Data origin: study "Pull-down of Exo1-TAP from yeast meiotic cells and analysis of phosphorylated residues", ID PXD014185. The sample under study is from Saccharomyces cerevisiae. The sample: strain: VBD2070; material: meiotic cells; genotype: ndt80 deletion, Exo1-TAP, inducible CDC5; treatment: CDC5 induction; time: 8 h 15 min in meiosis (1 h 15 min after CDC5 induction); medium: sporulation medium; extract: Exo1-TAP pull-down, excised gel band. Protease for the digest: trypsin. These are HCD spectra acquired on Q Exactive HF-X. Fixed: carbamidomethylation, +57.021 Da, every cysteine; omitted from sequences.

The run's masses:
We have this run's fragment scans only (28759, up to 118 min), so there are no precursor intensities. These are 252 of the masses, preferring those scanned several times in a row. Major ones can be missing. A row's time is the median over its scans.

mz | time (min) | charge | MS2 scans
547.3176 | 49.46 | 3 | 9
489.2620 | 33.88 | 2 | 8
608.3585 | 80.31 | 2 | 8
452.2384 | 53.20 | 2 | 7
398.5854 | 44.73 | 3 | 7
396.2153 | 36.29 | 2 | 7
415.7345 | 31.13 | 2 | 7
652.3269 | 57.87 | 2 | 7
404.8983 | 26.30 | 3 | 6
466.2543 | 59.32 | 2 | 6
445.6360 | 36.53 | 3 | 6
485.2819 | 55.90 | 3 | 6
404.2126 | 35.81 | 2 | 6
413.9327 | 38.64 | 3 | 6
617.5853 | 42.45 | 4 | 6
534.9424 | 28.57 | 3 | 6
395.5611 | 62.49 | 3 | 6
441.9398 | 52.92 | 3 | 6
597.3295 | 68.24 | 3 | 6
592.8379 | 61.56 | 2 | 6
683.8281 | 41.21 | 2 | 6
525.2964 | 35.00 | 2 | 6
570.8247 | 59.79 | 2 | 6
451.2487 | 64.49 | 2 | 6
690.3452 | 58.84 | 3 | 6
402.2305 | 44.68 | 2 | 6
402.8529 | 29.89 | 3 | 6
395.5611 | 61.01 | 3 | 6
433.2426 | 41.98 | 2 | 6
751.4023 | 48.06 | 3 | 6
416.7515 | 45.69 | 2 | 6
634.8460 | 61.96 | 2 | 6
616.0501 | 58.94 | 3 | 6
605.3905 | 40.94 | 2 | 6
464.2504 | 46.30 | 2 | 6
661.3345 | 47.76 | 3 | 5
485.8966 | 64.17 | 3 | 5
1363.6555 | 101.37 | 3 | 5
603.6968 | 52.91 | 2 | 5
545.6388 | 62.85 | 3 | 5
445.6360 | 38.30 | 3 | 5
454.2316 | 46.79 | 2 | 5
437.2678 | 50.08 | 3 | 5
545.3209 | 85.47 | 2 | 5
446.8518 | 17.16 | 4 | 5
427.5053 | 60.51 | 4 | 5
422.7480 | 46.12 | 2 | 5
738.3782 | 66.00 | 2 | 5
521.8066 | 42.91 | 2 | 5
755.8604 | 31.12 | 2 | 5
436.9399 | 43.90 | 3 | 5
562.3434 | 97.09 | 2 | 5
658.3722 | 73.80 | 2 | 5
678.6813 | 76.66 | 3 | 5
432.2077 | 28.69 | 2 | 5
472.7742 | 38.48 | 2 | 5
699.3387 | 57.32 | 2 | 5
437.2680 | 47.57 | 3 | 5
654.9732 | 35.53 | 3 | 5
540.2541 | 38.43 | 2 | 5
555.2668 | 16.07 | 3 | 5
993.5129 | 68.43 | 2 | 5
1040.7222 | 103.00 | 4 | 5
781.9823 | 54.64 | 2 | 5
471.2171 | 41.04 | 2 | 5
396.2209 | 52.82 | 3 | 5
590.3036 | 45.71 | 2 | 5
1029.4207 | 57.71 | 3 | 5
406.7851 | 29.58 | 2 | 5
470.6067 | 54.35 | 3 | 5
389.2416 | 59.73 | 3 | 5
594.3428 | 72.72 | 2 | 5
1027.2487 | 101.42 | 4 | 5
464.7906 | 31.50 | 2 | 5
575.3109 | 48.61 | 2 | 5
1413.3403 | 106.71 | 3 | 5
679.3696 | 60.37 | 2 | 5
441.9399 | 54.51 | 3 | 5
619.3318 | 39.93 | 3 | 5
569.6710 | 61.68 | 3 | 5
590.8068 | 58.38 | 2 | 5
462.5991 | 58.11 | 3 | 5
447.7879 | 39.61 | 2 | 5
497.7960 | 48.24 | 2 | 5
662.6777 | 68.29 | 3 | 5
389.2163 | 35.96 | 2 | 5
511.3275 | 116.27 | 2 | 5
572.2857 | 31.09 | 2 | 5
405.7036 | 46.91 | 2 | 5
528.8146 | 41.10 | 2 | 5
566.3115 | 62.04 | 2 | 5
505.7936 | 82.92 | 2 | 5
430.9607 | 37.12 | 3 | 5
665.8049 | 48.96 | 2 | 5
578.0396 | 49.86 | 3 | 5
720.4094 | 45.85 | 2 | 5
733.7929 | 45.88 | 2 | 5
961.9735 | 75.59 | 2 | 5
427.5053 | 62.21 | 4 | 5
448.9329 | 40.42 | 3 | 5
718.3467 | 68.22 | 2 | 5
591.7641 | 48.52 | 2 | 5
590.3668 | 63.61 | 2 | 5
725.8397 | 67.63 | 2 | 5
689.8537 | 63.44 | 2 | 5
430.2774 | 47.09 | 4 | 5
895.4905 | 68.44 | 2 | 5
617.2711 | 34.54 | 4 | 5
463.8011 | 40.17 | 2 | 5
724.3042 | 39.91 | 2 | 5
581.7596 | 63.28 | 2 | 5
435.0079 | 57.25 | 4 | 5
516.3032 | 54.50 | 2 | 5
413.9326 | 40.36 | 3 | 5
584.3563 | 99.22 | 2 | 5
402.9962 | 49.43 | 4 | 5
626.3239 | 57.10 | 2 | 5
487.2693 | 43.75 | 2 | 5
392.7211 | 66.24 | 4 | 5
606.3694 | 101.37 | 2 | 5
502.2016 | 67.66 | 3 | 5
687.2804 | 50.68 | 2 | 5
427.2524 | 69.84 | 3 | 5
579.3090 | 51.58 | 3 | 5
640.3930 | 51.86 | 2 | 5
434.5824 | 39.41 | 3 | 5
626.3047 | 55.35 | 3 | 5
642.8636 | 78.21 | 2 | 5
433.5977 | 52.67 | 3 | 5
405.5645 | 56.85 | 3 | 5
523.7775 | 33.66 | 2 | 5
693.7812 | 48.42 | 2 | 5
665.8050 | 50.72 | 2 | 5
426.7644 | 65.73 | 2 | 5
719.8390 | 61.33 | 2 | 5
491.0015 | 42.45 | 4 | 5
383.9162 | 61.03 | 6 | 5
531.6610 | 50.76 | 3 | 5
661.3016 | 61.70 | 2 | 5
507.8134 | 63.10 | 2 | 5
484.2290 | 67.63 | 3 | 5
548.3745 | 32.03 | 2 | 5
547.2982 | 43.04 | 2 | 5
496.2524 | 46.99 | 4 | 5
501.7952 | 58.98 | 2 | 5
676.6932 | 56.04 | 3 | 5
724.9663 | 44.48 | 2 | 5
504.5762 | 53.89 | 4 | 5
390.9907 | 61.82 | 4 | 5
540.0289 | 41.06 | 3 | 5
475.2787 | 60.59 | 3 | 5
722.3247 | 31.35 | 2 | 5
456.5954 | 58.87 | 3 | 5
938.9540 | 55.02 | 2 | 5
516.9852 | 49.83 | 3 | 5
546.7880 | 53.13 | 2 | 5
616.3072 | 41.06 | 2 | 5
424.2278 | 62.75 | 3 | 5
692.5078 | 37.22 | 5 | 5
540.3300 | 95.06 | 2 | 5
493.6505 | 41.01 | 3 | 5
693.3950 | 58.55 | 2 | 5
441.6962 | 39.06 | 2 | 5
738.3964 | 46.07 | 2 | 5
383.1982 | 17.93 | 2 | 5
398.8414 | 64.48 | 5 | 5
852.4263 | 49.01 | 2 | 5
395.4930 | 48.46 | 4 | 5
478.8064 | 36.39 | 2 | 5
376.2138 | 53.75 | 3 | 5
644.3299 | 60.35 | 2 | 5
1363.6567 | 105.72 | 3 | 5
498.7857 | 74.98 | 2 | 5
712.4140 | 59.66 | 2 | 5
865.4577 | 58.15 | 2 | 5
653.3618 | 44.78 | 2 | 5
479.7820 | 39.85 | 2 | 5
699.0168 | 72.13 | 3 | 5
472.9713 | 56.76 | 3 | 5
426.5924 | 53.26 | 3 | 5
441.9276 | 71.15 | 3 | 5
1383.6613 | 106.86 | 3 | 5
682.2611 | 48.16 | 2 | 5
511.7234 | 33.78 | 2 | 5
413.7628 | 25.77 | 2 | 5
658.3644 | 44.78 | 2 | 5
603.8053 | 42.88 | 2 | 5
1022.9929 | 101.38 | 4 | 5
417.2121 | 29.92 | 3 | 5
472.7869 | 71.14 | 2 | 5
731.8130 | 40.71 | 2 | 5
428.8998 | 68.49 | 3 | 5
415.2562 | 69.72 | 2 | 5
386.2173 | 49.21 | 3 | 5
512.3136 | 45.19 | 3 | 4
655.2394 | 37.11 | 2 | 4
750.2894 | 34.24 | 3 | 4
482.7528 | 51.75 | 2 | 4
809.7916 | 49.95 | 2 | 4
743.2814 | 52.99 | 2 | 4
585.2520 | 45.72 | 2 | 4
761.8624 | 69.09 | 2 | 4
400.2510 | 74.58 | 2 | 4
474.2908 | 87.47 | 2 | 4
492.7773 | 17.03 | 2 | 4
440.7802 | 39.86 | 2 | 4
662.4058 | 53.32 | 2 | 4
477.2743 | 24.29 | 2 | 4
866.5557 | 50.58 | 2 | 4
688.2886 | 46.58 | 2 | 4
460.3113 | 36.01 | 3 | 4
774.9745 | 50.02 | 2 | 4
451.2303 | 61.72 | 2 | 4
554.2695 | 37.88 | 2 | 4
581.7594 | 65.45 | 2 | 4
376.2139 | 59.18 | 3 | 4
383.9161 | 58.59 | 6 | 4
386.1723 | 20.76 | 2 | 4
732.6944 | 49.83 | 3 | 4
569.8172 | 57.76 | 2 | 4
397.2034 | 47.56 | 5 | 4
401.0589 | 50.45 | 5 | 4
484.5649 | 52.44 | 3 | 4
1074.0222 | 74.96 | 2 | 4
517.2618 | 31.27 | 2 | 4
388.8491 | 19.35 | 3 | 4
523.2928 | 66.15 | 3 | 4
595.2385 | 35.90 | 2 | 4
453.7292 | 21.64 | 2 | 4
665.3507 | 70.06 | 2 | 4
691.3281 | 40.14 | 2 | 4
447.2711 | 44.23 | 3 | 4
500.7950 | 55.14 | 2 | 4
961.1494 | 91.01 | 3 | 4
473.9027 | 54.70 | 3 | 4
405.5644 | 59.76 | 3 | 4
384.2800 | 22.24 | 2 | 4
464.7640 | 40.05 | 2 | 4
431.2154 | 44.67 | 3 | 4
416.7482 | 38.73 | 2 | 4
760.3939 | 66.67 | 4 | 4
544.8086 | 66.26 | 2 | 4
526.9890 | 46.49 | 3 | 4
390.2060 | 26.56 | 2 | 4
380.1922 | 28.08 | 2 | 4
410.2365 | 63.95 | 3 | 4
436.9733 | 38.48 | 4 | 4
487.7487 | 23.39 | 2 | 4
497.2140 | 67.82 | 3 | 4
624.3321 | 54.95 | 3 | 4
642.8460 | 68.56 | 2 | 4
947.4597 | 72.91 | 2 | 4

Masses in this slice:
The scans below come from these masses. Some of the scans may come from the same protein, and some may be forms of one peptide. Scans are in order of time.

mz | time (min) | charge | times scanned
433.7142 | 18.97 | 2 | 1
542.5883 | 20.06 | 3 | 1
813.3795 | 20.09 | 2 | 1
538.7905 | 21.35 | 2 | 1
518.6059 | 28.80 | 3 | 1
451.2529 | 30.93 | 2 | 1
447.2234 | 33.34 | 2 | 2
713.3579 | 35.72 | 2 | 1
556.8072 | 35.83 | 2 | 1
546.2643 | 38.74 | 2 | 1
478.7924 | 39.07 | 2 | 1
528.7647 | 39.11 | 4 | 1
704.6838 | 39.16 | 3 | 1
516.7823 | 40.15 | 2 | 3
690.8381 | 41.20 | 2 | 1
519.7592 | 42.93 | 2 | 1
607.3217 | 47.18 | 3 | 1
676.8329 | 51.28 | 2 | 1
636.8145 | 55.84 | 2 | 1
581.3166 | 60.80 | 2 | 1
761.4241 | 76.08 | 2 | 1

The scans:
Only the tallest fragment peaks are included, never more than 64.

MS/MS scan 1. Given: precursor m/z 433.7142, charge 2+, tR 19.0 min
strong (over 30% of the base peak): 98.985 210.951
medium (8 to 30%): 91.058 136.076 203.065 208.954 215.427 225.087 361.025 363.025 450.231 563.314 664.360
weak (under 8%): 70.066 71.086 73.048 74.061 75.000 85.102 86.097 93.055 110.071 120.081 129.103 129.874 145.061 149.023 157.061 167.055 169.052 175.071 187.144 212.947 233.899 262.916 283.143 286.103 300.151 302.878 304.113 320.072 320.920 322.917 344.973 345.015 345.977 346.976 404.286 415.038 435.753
Explained peaks: 450.231 [y_4+] | 563.314 [y_5+ +I] | 664.360 [y_6+ +T] | 203.065 [b_2+ +SD] | 304.113 [b_3+ +T] | 286.103 [b_3-H2O+] | 175.071 [a_2+] | 74.061 [Imm-T] | 86.097 [Imm-L/I]
Sequence: SDTISTSR
Assignment confidence: 90%
Other contenders: none found

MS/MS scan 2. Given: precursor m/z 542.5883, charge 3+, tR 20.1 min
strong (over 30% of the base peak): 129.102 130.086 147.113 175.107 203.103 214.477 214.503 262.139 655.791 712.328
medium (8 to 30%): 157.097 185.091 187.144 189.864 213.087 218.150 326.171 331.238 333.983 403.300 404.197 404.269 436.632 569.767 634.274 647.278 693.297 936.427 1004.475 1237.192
Explained peaks: 147.113 [y_1+ +K] | 262.139 [y_2+ +D] | 693.297 [y_6+] | 936.427 [y_8+ +DK] | 569.767 [y_10++ +TT] | 655.791 [y_12++ +GD] | 712.328 [y_13++ +I] | 203.103 [b_2+ +TT] | 129.102 [y_1-H2O+] | 130.086 [y_1-NH3+] | 647.278 [y_12-NH3++] | 185.091 [b_2-H2O+] | 175.107 [a_2+]
Sequence: TTIGDTTDKNTTDDK
Assignment confidence: 99%
Other contenders: none found

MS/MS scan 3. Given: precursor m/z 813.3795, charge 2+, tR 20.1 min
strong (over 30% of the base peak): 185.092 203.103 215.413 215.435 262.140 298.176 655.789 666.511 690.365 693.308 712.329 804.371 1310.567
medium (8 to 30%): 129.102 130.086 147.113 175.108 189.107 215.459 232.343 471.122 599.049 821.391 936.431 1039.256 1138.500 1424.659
The same neutral mass as scan 2, in a different charge state and at about the same time. The peaks in common include that scan's b_2+, y_1+, y_2+, y_6+, y_8+, y_12++ and y_13++.
Explained peaks: 147.113 [y_1+ +K] | 262.140 [y_2+ +D] | 693.308 [y_6+] | 821.391 [y_7+ +K] | 936.431 [y_8+ +D] | 1138.500 [y_10+ +TT] | 1310.567 [y_12+ +GD] | 655.789 [y_12++] | 712.329 [y_13++ +I] | 203.103 [b_2+ +TT] | 129.102 [y_1-H2O+] | 130.086 [y_1-NH3+] | 185.092 [b_2-H2O+] | 298.176 [b_3-H2O+] | 175.108 [a_2+] | 804.371 [parent-H2O++]
Sequence: TTIGDTTDKNTTDDK
Assignment confidence: 99%
Other contenders: none found

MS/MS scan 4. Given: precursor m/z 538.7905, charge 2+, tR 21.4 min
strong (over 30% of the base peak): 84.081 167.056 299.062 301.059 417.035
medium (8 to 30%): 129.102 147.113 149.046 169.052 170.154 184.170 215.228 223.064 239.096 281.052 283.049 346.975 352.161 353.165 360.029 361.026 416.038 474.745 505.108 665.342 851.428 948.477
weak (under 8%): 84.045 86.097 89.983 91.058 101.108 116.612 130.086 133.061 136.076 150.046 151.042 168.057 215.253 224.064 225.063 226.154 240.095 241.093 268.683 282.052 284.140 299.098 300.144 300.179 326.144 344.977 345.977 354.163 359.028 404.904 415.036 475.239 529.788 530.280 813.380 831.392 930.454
Explained peaks: 147.113 [y_1+ +K] | 665.342 [y_7+] | 851.428 [y_8+ +W] | 948.477 [y_9+ +P] | 474.745 [y_9++] | 226.154 [b_2+ +KP] | 831.392 [b_8+] | 930.454 [b_9+ +V] | 129.102 [y_1-H2O+] | 130.086 [y_1-NH3+] | 813.380 [b_8-H2O+] | 101.108 [a_1+] | 529.788 [parent-H2O++] | 530.280 [parent-NH3++] | 84.081 [Imm-K-NH3]
Sequence: KPWTGSSSVK
Assignment confidence: 98%
Other contenders: none found

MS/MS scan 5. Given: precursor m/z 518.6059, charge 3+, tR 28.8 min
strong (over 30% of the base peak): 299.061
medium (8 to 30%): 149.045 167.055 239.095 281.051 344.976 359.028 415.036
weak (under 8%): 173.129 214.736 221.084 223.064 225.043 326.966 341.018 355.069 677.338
Explained peaks: 677.338 [y_11++] | 173.129 [a_2+]
Sequence: SINNLIQEHDSRK
Assignment confidence: 60%
Other contenders: something unlisted (confidence 40%)

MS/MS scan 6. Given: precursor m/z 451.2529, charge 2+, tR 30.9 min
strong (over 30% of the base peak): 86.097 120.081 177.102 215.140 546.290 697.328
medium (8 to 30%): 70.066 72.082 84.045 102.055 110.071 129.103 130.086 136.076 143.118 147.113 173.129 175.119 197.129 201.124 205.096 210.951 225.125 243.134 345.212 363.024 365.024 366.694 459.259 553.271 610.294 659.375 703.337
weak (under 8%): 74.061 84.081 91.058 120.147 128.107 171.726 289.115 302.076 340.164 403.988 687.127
Explained peaks: 147.113 [y_1+ +K] | 345.212 [y_3+ +PT] | 459.259 [y_4+ +N] | 546.290 [y_5+ +S] | 659.375 [y_6+ +L] | 243.134 [b_2+ +EL] | 129.103 [y_1-H2O+] | 130.086 [y_1-NH3+] | 225.125 [b_2-H2O+] | 102.055 [a_1+] | 215.140 [a_2+] | 70.066 [Imm-P] | 74.061 [Imm-T] | 84.045 [Imm-E-H2O] | 84.081 [Imm-K-NH3] | 86.097 [Imm-L/I]
Sequence: ELLSNPTK
Assignment confidence: 90%
Other contenders: none found

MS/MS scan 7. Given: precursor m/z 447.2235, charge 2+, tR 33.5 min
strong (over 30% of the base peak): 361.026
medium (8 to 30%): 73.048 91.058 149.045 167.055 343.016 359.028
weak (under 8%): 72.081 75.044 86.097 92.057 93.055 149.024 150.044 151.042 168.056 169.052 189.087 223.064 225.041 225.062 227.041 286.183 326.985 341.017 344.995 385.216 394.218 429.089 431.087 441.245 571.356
Explained peaks: 189.087 [a_2+] | 86.097 [Imm-L/I]
Sequence: SELLEM(ox)R
Assignment confidence: 60%
Other contenders: something unlisted (confidence 40%)

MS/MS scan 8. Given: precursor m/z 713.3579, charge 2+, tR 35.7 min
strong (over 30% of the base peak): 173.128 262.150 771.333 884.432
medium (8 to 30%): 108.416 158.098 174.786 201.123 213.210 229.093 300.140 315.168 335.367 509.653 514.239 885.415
Explained peaks: 262.150 [y_2+ +SR] | 514.239 [y_4+ +HD] | 771.333 [y_6+ +QE] | 884.432 [y_7+ +I] | 201.123 [b_2+ +SI] | 315.168 [b_3+ +N] | 173.128 [a_2+] | 229.093 [internal-NN]
Sequence: SINNLIQEHDSR
Assignment confidence: 99%
Other contenders: none found

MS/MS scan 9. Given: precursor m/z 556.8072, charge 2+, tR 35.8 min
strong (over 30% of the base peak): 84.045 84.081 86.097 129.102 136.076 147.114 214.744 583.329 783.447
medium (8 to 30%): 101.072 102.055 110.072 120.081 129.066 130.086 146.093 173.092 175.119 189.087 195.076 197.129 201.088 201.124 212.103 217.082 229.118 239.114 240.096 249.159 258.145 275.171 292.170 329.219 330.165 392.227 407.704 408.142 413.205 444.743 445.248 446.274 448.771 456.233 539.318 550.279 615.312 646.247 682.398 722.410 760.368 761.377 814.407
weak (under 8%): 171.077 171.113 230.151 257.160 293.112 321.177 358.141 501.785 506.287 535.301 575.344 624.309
Explained peaks: 175.119 [y_1+ +R] | 446.274 [y_4+ +GLT] | 583.329 [y_5+ +H] | 292.170 [y_5++] | 682.398 [y_6+ +V] | 783.447 [y_7+ +T] | 392.227 [y_7++] | 448.771 [y_8++ +L] | 506.287 [y_9++ +D] | 217.082 [b_2+ +TD] | 330.165 [b_3+ +L] | 413.205 [b_4-H2O+] | 189.087 [a_2+] | 86.097 [Imm-L/I] | 110.072 [Imm-H]
Sequence: TDLTVHGLTR
Assignment confidence: 95%
Other contenders: none found

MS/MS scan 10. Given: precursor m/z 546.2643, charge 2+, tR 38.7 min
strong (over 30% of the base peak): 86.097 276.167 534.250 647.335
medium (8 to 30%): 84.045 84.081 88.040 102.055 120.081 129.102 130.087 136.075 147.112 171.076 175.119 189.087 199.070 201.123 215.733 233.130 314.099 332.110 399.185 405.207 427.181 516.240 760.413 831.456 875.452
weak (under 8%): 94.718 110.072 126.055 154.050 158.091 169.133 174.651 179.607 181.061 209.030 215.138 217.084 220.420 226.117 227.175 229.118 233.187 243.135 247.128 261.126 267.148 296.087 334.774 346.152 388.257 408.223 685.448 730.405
Explained peaks: 175.119 [y_1+ +R] | 276.167 [y_2+ +T] | 405.207 [y_3+ +E] | 534.250 [y_4+ +E] | 647.335 [y_5+ +L] | 760.413 [y_6+ +L] | 875.452 [y_7+ +D] | 217.084 [b_2+ +ES] | 332.110 [b_3+ +D] | 158.091 [y_1-NH3+] | 516.240 [y_4-H2O+] | 199.070 [b_2-H2O+] | 314.099 [b_3-H2O+] | 427.181 [b_4-H2O+] | 102.055 [a_1+] | 189.087 [a_2+] | 201.123 [internal-DL-CO] | 215.138 [internal-LE-CO] | 227.175 [internal-LL] | 229.118 [internal-DL] | 243.135 [internal-LE] | 84.045 [Imm-E-H2O] | 86.097 [Imm-L/I] | 88.040 [Imm-D]
Sequence: ESDLLEETR
Assignment confidence: 99%
Other contenders: none found

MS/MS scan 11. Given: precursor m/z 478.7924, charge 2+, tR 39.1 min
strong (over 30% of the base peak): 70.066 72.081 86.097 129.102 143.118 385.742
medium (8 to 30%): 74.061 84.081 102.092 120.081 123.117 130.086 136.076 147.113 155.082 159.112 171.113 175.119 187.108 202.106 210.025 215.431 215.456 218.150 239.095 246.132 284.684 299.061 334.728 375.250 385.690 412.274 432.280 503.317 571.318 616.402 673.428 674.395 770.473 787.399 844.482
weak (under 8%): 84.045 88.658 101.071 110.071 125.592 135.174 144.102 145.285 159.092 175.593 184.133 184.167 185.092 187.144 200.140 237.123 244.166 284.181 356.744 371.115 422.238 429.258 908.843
Explained peaks: 147.113 [y_1+ +K] | 218.150 [y_2+ +A] | 432.280 [y_4+ +TI] | 503.317 [y_5+ +A] | 616.402 [y_6+ +I] | 673.428 [y_7+ +G] | 770.473 [y_8+ +P] | 385.742 [y_8++] | 429.258 [y_9++ +S] | 187.108 [b_2+ +VS] | 129.102 [y_1-H2O+] | 130.086 [y_1-NH3+] | 200.140 [y_2-H2O+] | 159.112 [a_2+] | 143.118 [internal-GI-CO] | 155.082 [internal-PG] | 171.113 [internal-GI] | 185.092 [internal-SP] | 70.066 [Imm-P] | 72.081 [Imm-V] | 74.061 [Imm-T] | 84.081 [Imm-K-NH3] | 86.097 [Imm-L/I]
Sequence: VSPGIATIAK
Assignment confidence: 99%
Other contenders: none found

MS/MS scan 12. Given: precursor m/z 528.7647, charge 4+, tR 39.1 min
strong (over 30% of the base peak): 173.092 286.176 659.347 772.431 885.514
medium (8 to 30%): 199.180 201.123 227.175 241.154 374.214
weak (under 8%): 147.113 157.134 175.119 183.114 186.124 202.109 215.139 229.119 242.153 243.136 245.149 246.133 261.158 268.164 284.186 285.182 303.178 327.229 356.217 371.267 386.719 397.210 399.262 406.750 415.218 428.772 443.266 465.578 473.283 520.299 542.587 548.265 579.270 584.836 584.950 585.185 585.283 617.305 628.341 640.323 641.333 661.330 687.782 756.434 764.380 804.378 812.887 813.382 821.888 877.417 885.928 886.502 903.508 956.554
Explained peaks: 147.113 [y_1+ +K] | 261.158 [y_2+ +N] | 756.434 [y_6+] | 903.508 [y_7+ +F] | 584.836 [y_9++ +HK] | 764.380 [y_12++ +DED] | 821.888 [y_13++ +D] | 548.265 [y_13+++] | 885.928 [y_14++ +Q] | 229.119 [b_2+ +LD] | 585.283 [b_5+ +LQD] | 812.887 [y_13-H2O++] | 813.382 [y_13-NH3++] | 877.417 [y_14-NH3++] | 201.123 [a_2+]
Sequence: LDLQDDEDHKFPIRENK
Assignment confidence: 90%
Other contenders: none found

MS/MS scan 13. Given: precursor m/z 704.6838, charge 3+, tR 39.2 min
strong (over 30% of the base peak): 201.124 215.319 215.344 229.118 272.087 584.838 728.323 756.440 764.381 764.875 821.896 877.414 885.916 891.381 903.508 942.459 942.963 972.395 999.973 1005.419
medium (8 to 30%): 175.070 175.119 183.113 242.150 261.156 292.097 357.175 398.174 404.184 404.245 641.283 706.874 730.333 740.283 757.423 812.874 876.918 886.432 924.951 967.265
The same neutral mass as scan 12, in a different charge state and at about the same time. The peaks in common include that scan's b_2+, y_2+, y_6+, y_7+, y_9++, y_12++, y_13++ and y_14++.
Explained peaks: 261.156 [y_2+ +NK] | 756.440 [y_6+] | 903.508 [y_7+ +F] | 584.838 [y_9++ +HK] | 706.874 [y_11++ +ED] | 764.381 [y_12++ +D] | 821.896 [y_13++ +D] | 885.916 [y_14++ +Q] | 942.459 [y_15++ +L] | 999.973 [y_16++ +D] | 229.118 [b_2+ +LD] | 812.874 [y_13-H2O++] | 876.918 [y_14-H2O++] | 877.414 [y_14-NH3++] | 201.124 [a_2+] | 242.150 [internal-LQ] | 357.175 [internal-DLQ] | 942.963 [y_15++ isotope]
Sequence: LDLQDDEDHKFPIRENK
Assignment confidence: 99%
Other contenders: none found

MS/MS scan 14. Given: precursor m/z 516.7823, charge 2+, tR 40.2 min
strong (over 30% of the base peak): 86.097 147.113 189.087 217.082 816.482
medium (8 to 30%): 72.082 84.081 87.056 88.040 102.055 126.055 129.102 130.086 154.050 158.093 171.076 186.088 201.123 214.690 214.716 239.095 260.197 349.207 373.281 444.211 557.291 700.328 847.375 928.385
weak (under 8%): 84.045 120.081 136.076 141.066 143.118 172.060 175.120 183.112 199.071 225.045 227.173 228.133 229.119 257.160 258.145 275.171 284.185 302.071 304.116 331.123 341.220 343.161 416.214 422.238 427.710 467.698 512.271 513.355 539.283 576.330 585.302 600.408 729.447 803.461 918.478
Explained peaks: 147.113 [y_1+ +K] | 260.197 [y_2+ +I] | 373.281 [y_3+ +L] | 600.408 [y_5+ +NL] | 729.447 [y_6+ +E] | 816.482 [y_7+ +S] | 217.082 [b_2+ +SE] | 304.116 [b_3+ +S] | 129.102 [y_1-H2O+] | 130.086 [y_1-NH3+] | 199.071 [b_2-H2O+] | 189.087 [a_2+] | 228.133 [internal-NL] | 331.123 [internal-SEN] | 341.220 [internal-NLL] | 444.211 [internal-SENL] | 84.045 [Imm-E-H2O] | 84.081 [Imm-K-NH3] | 86.097 [Imm-L/I] | 87.056 [Imm-N] | 102.055 [Imm-E]
Sequence: SESENLLIK
Assignment confidence: 99%
Other contenders: none found

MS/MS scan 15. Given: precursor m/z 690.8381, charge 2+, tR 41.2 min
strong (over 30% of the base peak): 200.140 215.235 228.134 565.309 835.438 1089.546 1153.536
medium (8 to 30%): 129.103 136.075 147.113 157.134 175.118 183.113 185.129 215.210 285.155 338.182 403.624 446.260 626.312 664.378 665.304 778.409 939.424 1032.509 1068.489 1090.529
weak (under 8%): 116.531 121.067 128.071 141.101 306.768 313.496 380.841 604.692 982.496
Explained peaks: 175.118 [y_1+ +R] | 338.182 [y_2+ +Y] | 565.309 [y_4+ +NL] | 664.378 [y_5+ +V] | 778.409 [y_6+ +N] | 835.438 [y_7+ +G] | 1153.536 [y_10+ +GNM(ox)] | 228.134 [b_2+ +NL] | 285.155 [b_3+ +G] | 1089.546 [y_10-CH4SO+] | 200.140 [a_2+] | 136.075 [Imm-Y]
Sequence: NLGNM(ox)GNVNLYR
Assignment confidence: 99%
Other contenders: none found

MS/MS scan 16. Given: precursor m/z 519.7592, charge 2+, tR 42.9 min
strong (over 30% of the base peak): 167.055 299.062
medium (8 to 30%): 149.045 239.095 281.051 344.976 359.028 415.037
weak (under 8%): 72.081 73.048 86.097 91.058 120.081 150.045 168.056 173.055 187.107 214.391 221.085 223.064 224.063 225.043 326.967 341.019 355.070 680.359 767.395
Explained peaks: 680.359 [y_6+] | 767.395 [y_7+ +S] | 173.055 [b_2+ +GD] | 72.081 [Imm-V] | 86.097 [Imm-L/I] | 120.081 [Imm-F]
Sequence: GDVSSGLFEK
Assignment confidence: 90%
Other contenders: none found

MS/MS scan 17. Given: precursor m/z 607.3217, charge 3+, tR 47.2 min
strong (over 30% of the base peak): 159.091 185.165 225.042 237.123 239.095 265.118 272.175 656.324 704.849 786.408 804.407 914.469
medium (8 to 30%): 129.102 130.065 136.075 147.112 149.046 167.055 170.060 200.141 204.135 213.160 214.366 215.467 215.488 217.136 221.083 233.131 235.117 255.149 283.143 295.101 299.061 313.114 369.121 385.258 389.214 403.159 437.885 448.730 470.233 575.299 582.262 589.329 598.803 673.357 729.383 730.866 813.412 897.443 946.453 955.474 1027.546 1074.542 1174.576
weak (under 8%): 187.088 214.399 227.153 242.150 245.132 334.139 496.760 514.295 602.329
Explained peaks: 147.112 [y_1+ +K] | 204.135 [y_2+ +G] | 389.214 [y_4+ +GQ] | 602.329 [y_6+ +NV] | 946.453 [y_9+ +DTQ] | 1074.542 [y_10+ +K] | 673.357 [y_13++ +ASI] | 730.866 [y_14++ +D] | 804.407 [y_15++ +F] | 213.160 [b_2+ +VI] | 129.102 [y_1-H2O+] | 813.412 [y_8-H2O+] | 185.165 [a_2+] | 334.139 [internal-FDA]
Sequence: VIFDASIKDTQNVGQGK
Assignment confidence: 99%
Other contenders: none found

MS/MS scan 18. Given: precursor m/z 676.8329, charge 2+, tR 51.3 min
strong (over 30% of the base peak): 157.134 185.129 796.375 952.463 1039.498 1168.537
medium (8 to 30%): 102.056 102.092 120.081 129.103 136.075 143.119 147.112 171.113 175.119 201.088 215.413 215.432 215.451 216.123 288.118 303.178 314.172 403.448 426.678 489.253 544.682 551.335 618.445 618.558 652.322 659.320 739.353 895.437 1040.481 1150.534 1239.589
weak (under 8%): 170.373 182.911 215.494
Explained peaks: 175.119 [y_1+ +R] | 303.178 [y_3+ +GA] | 489.253 [y_4+ +W] | 652.322 [y_5+ +Y] | 739.353 [y_6+ +S] | 796.375 [y_7+ +G] | 895.437 [y_8+ +V] | 952.463 [y_9+ +G] | 1039.498 [y_10+ +S] | 1168.537 [y_11+ +E] | 1239.589 [y_12+ +A] | 185.129 [b_2+ +LA] | 314.172 [b_3+ +E] | 1150.534 [y_11-H2O+] | 157.134 [a_2+] | 201.088 [internal-AE] | 288.118 [internal-AES] | 102.056 [Imm-E] | 136.075 [Imm-Y]
Sequence: LAESGVGSYWGAR
Assignment confidence: 99%
Other contenders: none found

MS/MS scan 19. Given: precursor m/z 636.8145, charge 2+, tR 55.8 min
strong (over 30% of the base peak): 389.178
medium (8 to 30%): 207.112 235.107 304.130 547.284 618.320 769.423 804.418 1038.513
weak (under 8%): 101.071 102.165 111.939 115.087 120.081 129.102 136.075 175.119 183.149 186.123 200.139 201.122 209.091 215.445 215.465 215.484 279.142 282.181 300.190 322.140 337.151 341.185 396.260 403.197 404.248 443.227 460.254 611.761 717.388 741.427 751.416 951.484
Explained peaks: 175.119 [y_1+ +R] | 460.254 [y_4+ +PTS] | 547.284 [y_5+ +S] | 618.320 [y_6+ +A] | 717.388 [y_7+ +V] | 804.418 [y_8+ +S] | 951.484 [y_9+ +F] | 1038.513 [y_10+ +S] | 235.107 [b_2+ +SF] | 322.140 [b_3+ +S] | 443.227 [y_4-NH3+] | 304.130 [b_3-H2O+] | 207.112 [a_2+] | 120.081 [Imm-F]
Sequence: SFSFSVASPTSR
Assignment confidence: 99%
Other contenders: none found

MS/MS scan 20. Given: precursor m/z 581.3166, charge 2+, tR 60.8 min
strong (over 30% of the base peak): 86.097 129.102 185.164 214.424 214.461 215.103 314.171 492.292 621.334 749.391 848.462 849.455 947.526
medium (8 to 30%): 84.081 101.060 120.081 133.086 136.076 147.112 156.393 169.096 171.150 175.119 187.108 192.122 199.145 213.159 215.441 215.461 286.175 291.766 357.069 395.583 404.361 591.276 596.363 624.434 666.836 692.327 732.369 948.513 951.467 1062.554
Explained peaks: 175.119 [y_1+ +R] | 492.292 [y_4+ +GLF] | 621.334 [y_5+ +E] | 749.391 [y_6+ +Q] | 848.462 [y_7+ +V] | 947.526 [y_8+ +V] | 1062.554 [y_9+ +D] | 215.103 [b_2+ +VD] | 314.171 [b_3+ +V] | 732.369 [y_6-NH3+] | 187.108 [a_2+] | 286.175 [a_3+] | 171.150 [internal-VV-CO] | 199.145 [internal-VV] | 86.097 [Imm-L/I] | 120.081 [Imm-F]
Sequence: VDVVQEGLFR
Assignment confidence: 99%
Other contenders: none found

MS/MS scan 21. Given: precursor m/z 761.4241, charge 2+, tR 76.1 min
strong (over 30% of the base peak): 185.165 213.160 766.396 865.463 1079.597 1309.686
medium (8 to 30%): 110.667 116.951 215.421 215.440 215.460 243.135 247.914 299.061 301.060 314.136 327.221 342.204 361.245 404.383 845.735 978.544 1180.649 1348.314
Explained peaks: 361.245 [y_3+ +TIK] | 766.396 [y_6+ +EFE] | 865.463 [y_7+ +V] | 978.544 [y_8+ +L] | 1079.597 [y_9+ +T] | 1180.649 [y_10+ +T] | 1309.686 [y_11+ +E] | 213.160 [b_2+ +VL] | 342.204 [b_3+ +E] | 185.165 [a_2+] | 243.135 [internal-LE]
Sequence: VLETTLVEFETIK
Assignment confidence: 99%
Other contenders: none found

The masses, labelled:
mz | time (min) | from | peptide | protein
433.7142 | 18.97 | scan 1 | SDTISTSR | TGL4
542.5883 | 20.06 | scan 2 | TTIGDTTDKNTTDDK | BRN1
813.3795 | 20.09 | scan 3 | TTIGDTTDKNTTDDK | BRN1
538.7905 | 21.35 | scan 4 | KPWTGSSSVK | TGL4
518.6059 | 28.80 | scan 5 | SINNLIQEHDSRK (uncertain) | BRN1, if the peptide is right
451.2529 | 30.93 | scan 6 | ELLSNPTK | TGL4
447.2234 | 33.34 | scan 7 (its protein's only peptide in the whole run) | SELLEM(ox)R (uncertain) | YGL114W, if the peptide is right (rests on one peptide)
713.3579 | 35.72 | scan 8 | SINNLIQEHDSR | BRN1
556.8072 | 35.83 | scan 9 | TDLTVHGLTR | a variant or close relative of ARG81
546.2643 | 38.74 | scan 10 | ESDLLEETR | BRN1
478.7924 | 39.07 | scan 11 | VSPGIATIAK | SPT21
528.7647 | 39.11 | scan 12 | LDLQDDEDHKFPIRENK | BRN1
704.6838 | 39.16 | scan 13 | LDLQDDEDHKFPIRENK | BRN1
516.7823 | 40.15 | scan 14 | SESENLLIK | TGL4
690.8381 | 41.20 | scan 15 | NLGNM(ox)GNVNLYR | TGL4
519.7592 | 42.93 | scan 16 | GDVSSGLFEK | BRN1
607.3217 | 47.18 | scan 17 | VIFDASIKDTQNVGQGK | BRN1
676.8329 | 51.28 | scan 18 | LAESGVGSYWGAR | ARG81
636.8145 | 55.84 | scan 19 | SFSFSVASPTSR | TGL4
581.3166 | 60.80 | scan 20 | VDVVQEGLFR | ARG81
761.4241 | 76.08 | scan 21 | VLETTLVEFETIK | BRN1

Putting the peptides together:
- Scans 1, 4, 6, 14, 15 and 19: 6 peptides of Triacylglycerol lipase 4 (TGL4, P36165). These scans cover residues 221-232, 354-362, 458-467, 584-591, 737-744 and 749-760 of its 910 residues.
- Scans 2, 3, 8, 10, 12, 13, 16, 17 and 21: 7 peptides of Condensin complex subunit 2 (BRN1, P38170). These scans cover residues 162-174, 216-232, 422-445, 531-540, 619-635 and 657-668 of its 754 residues. Scan 5 may belong here too.
- Scans 9, 18 and 20: 3 peptides of Arginine metabolism regulation protein II (ARG81, P05085) or of its close relatives.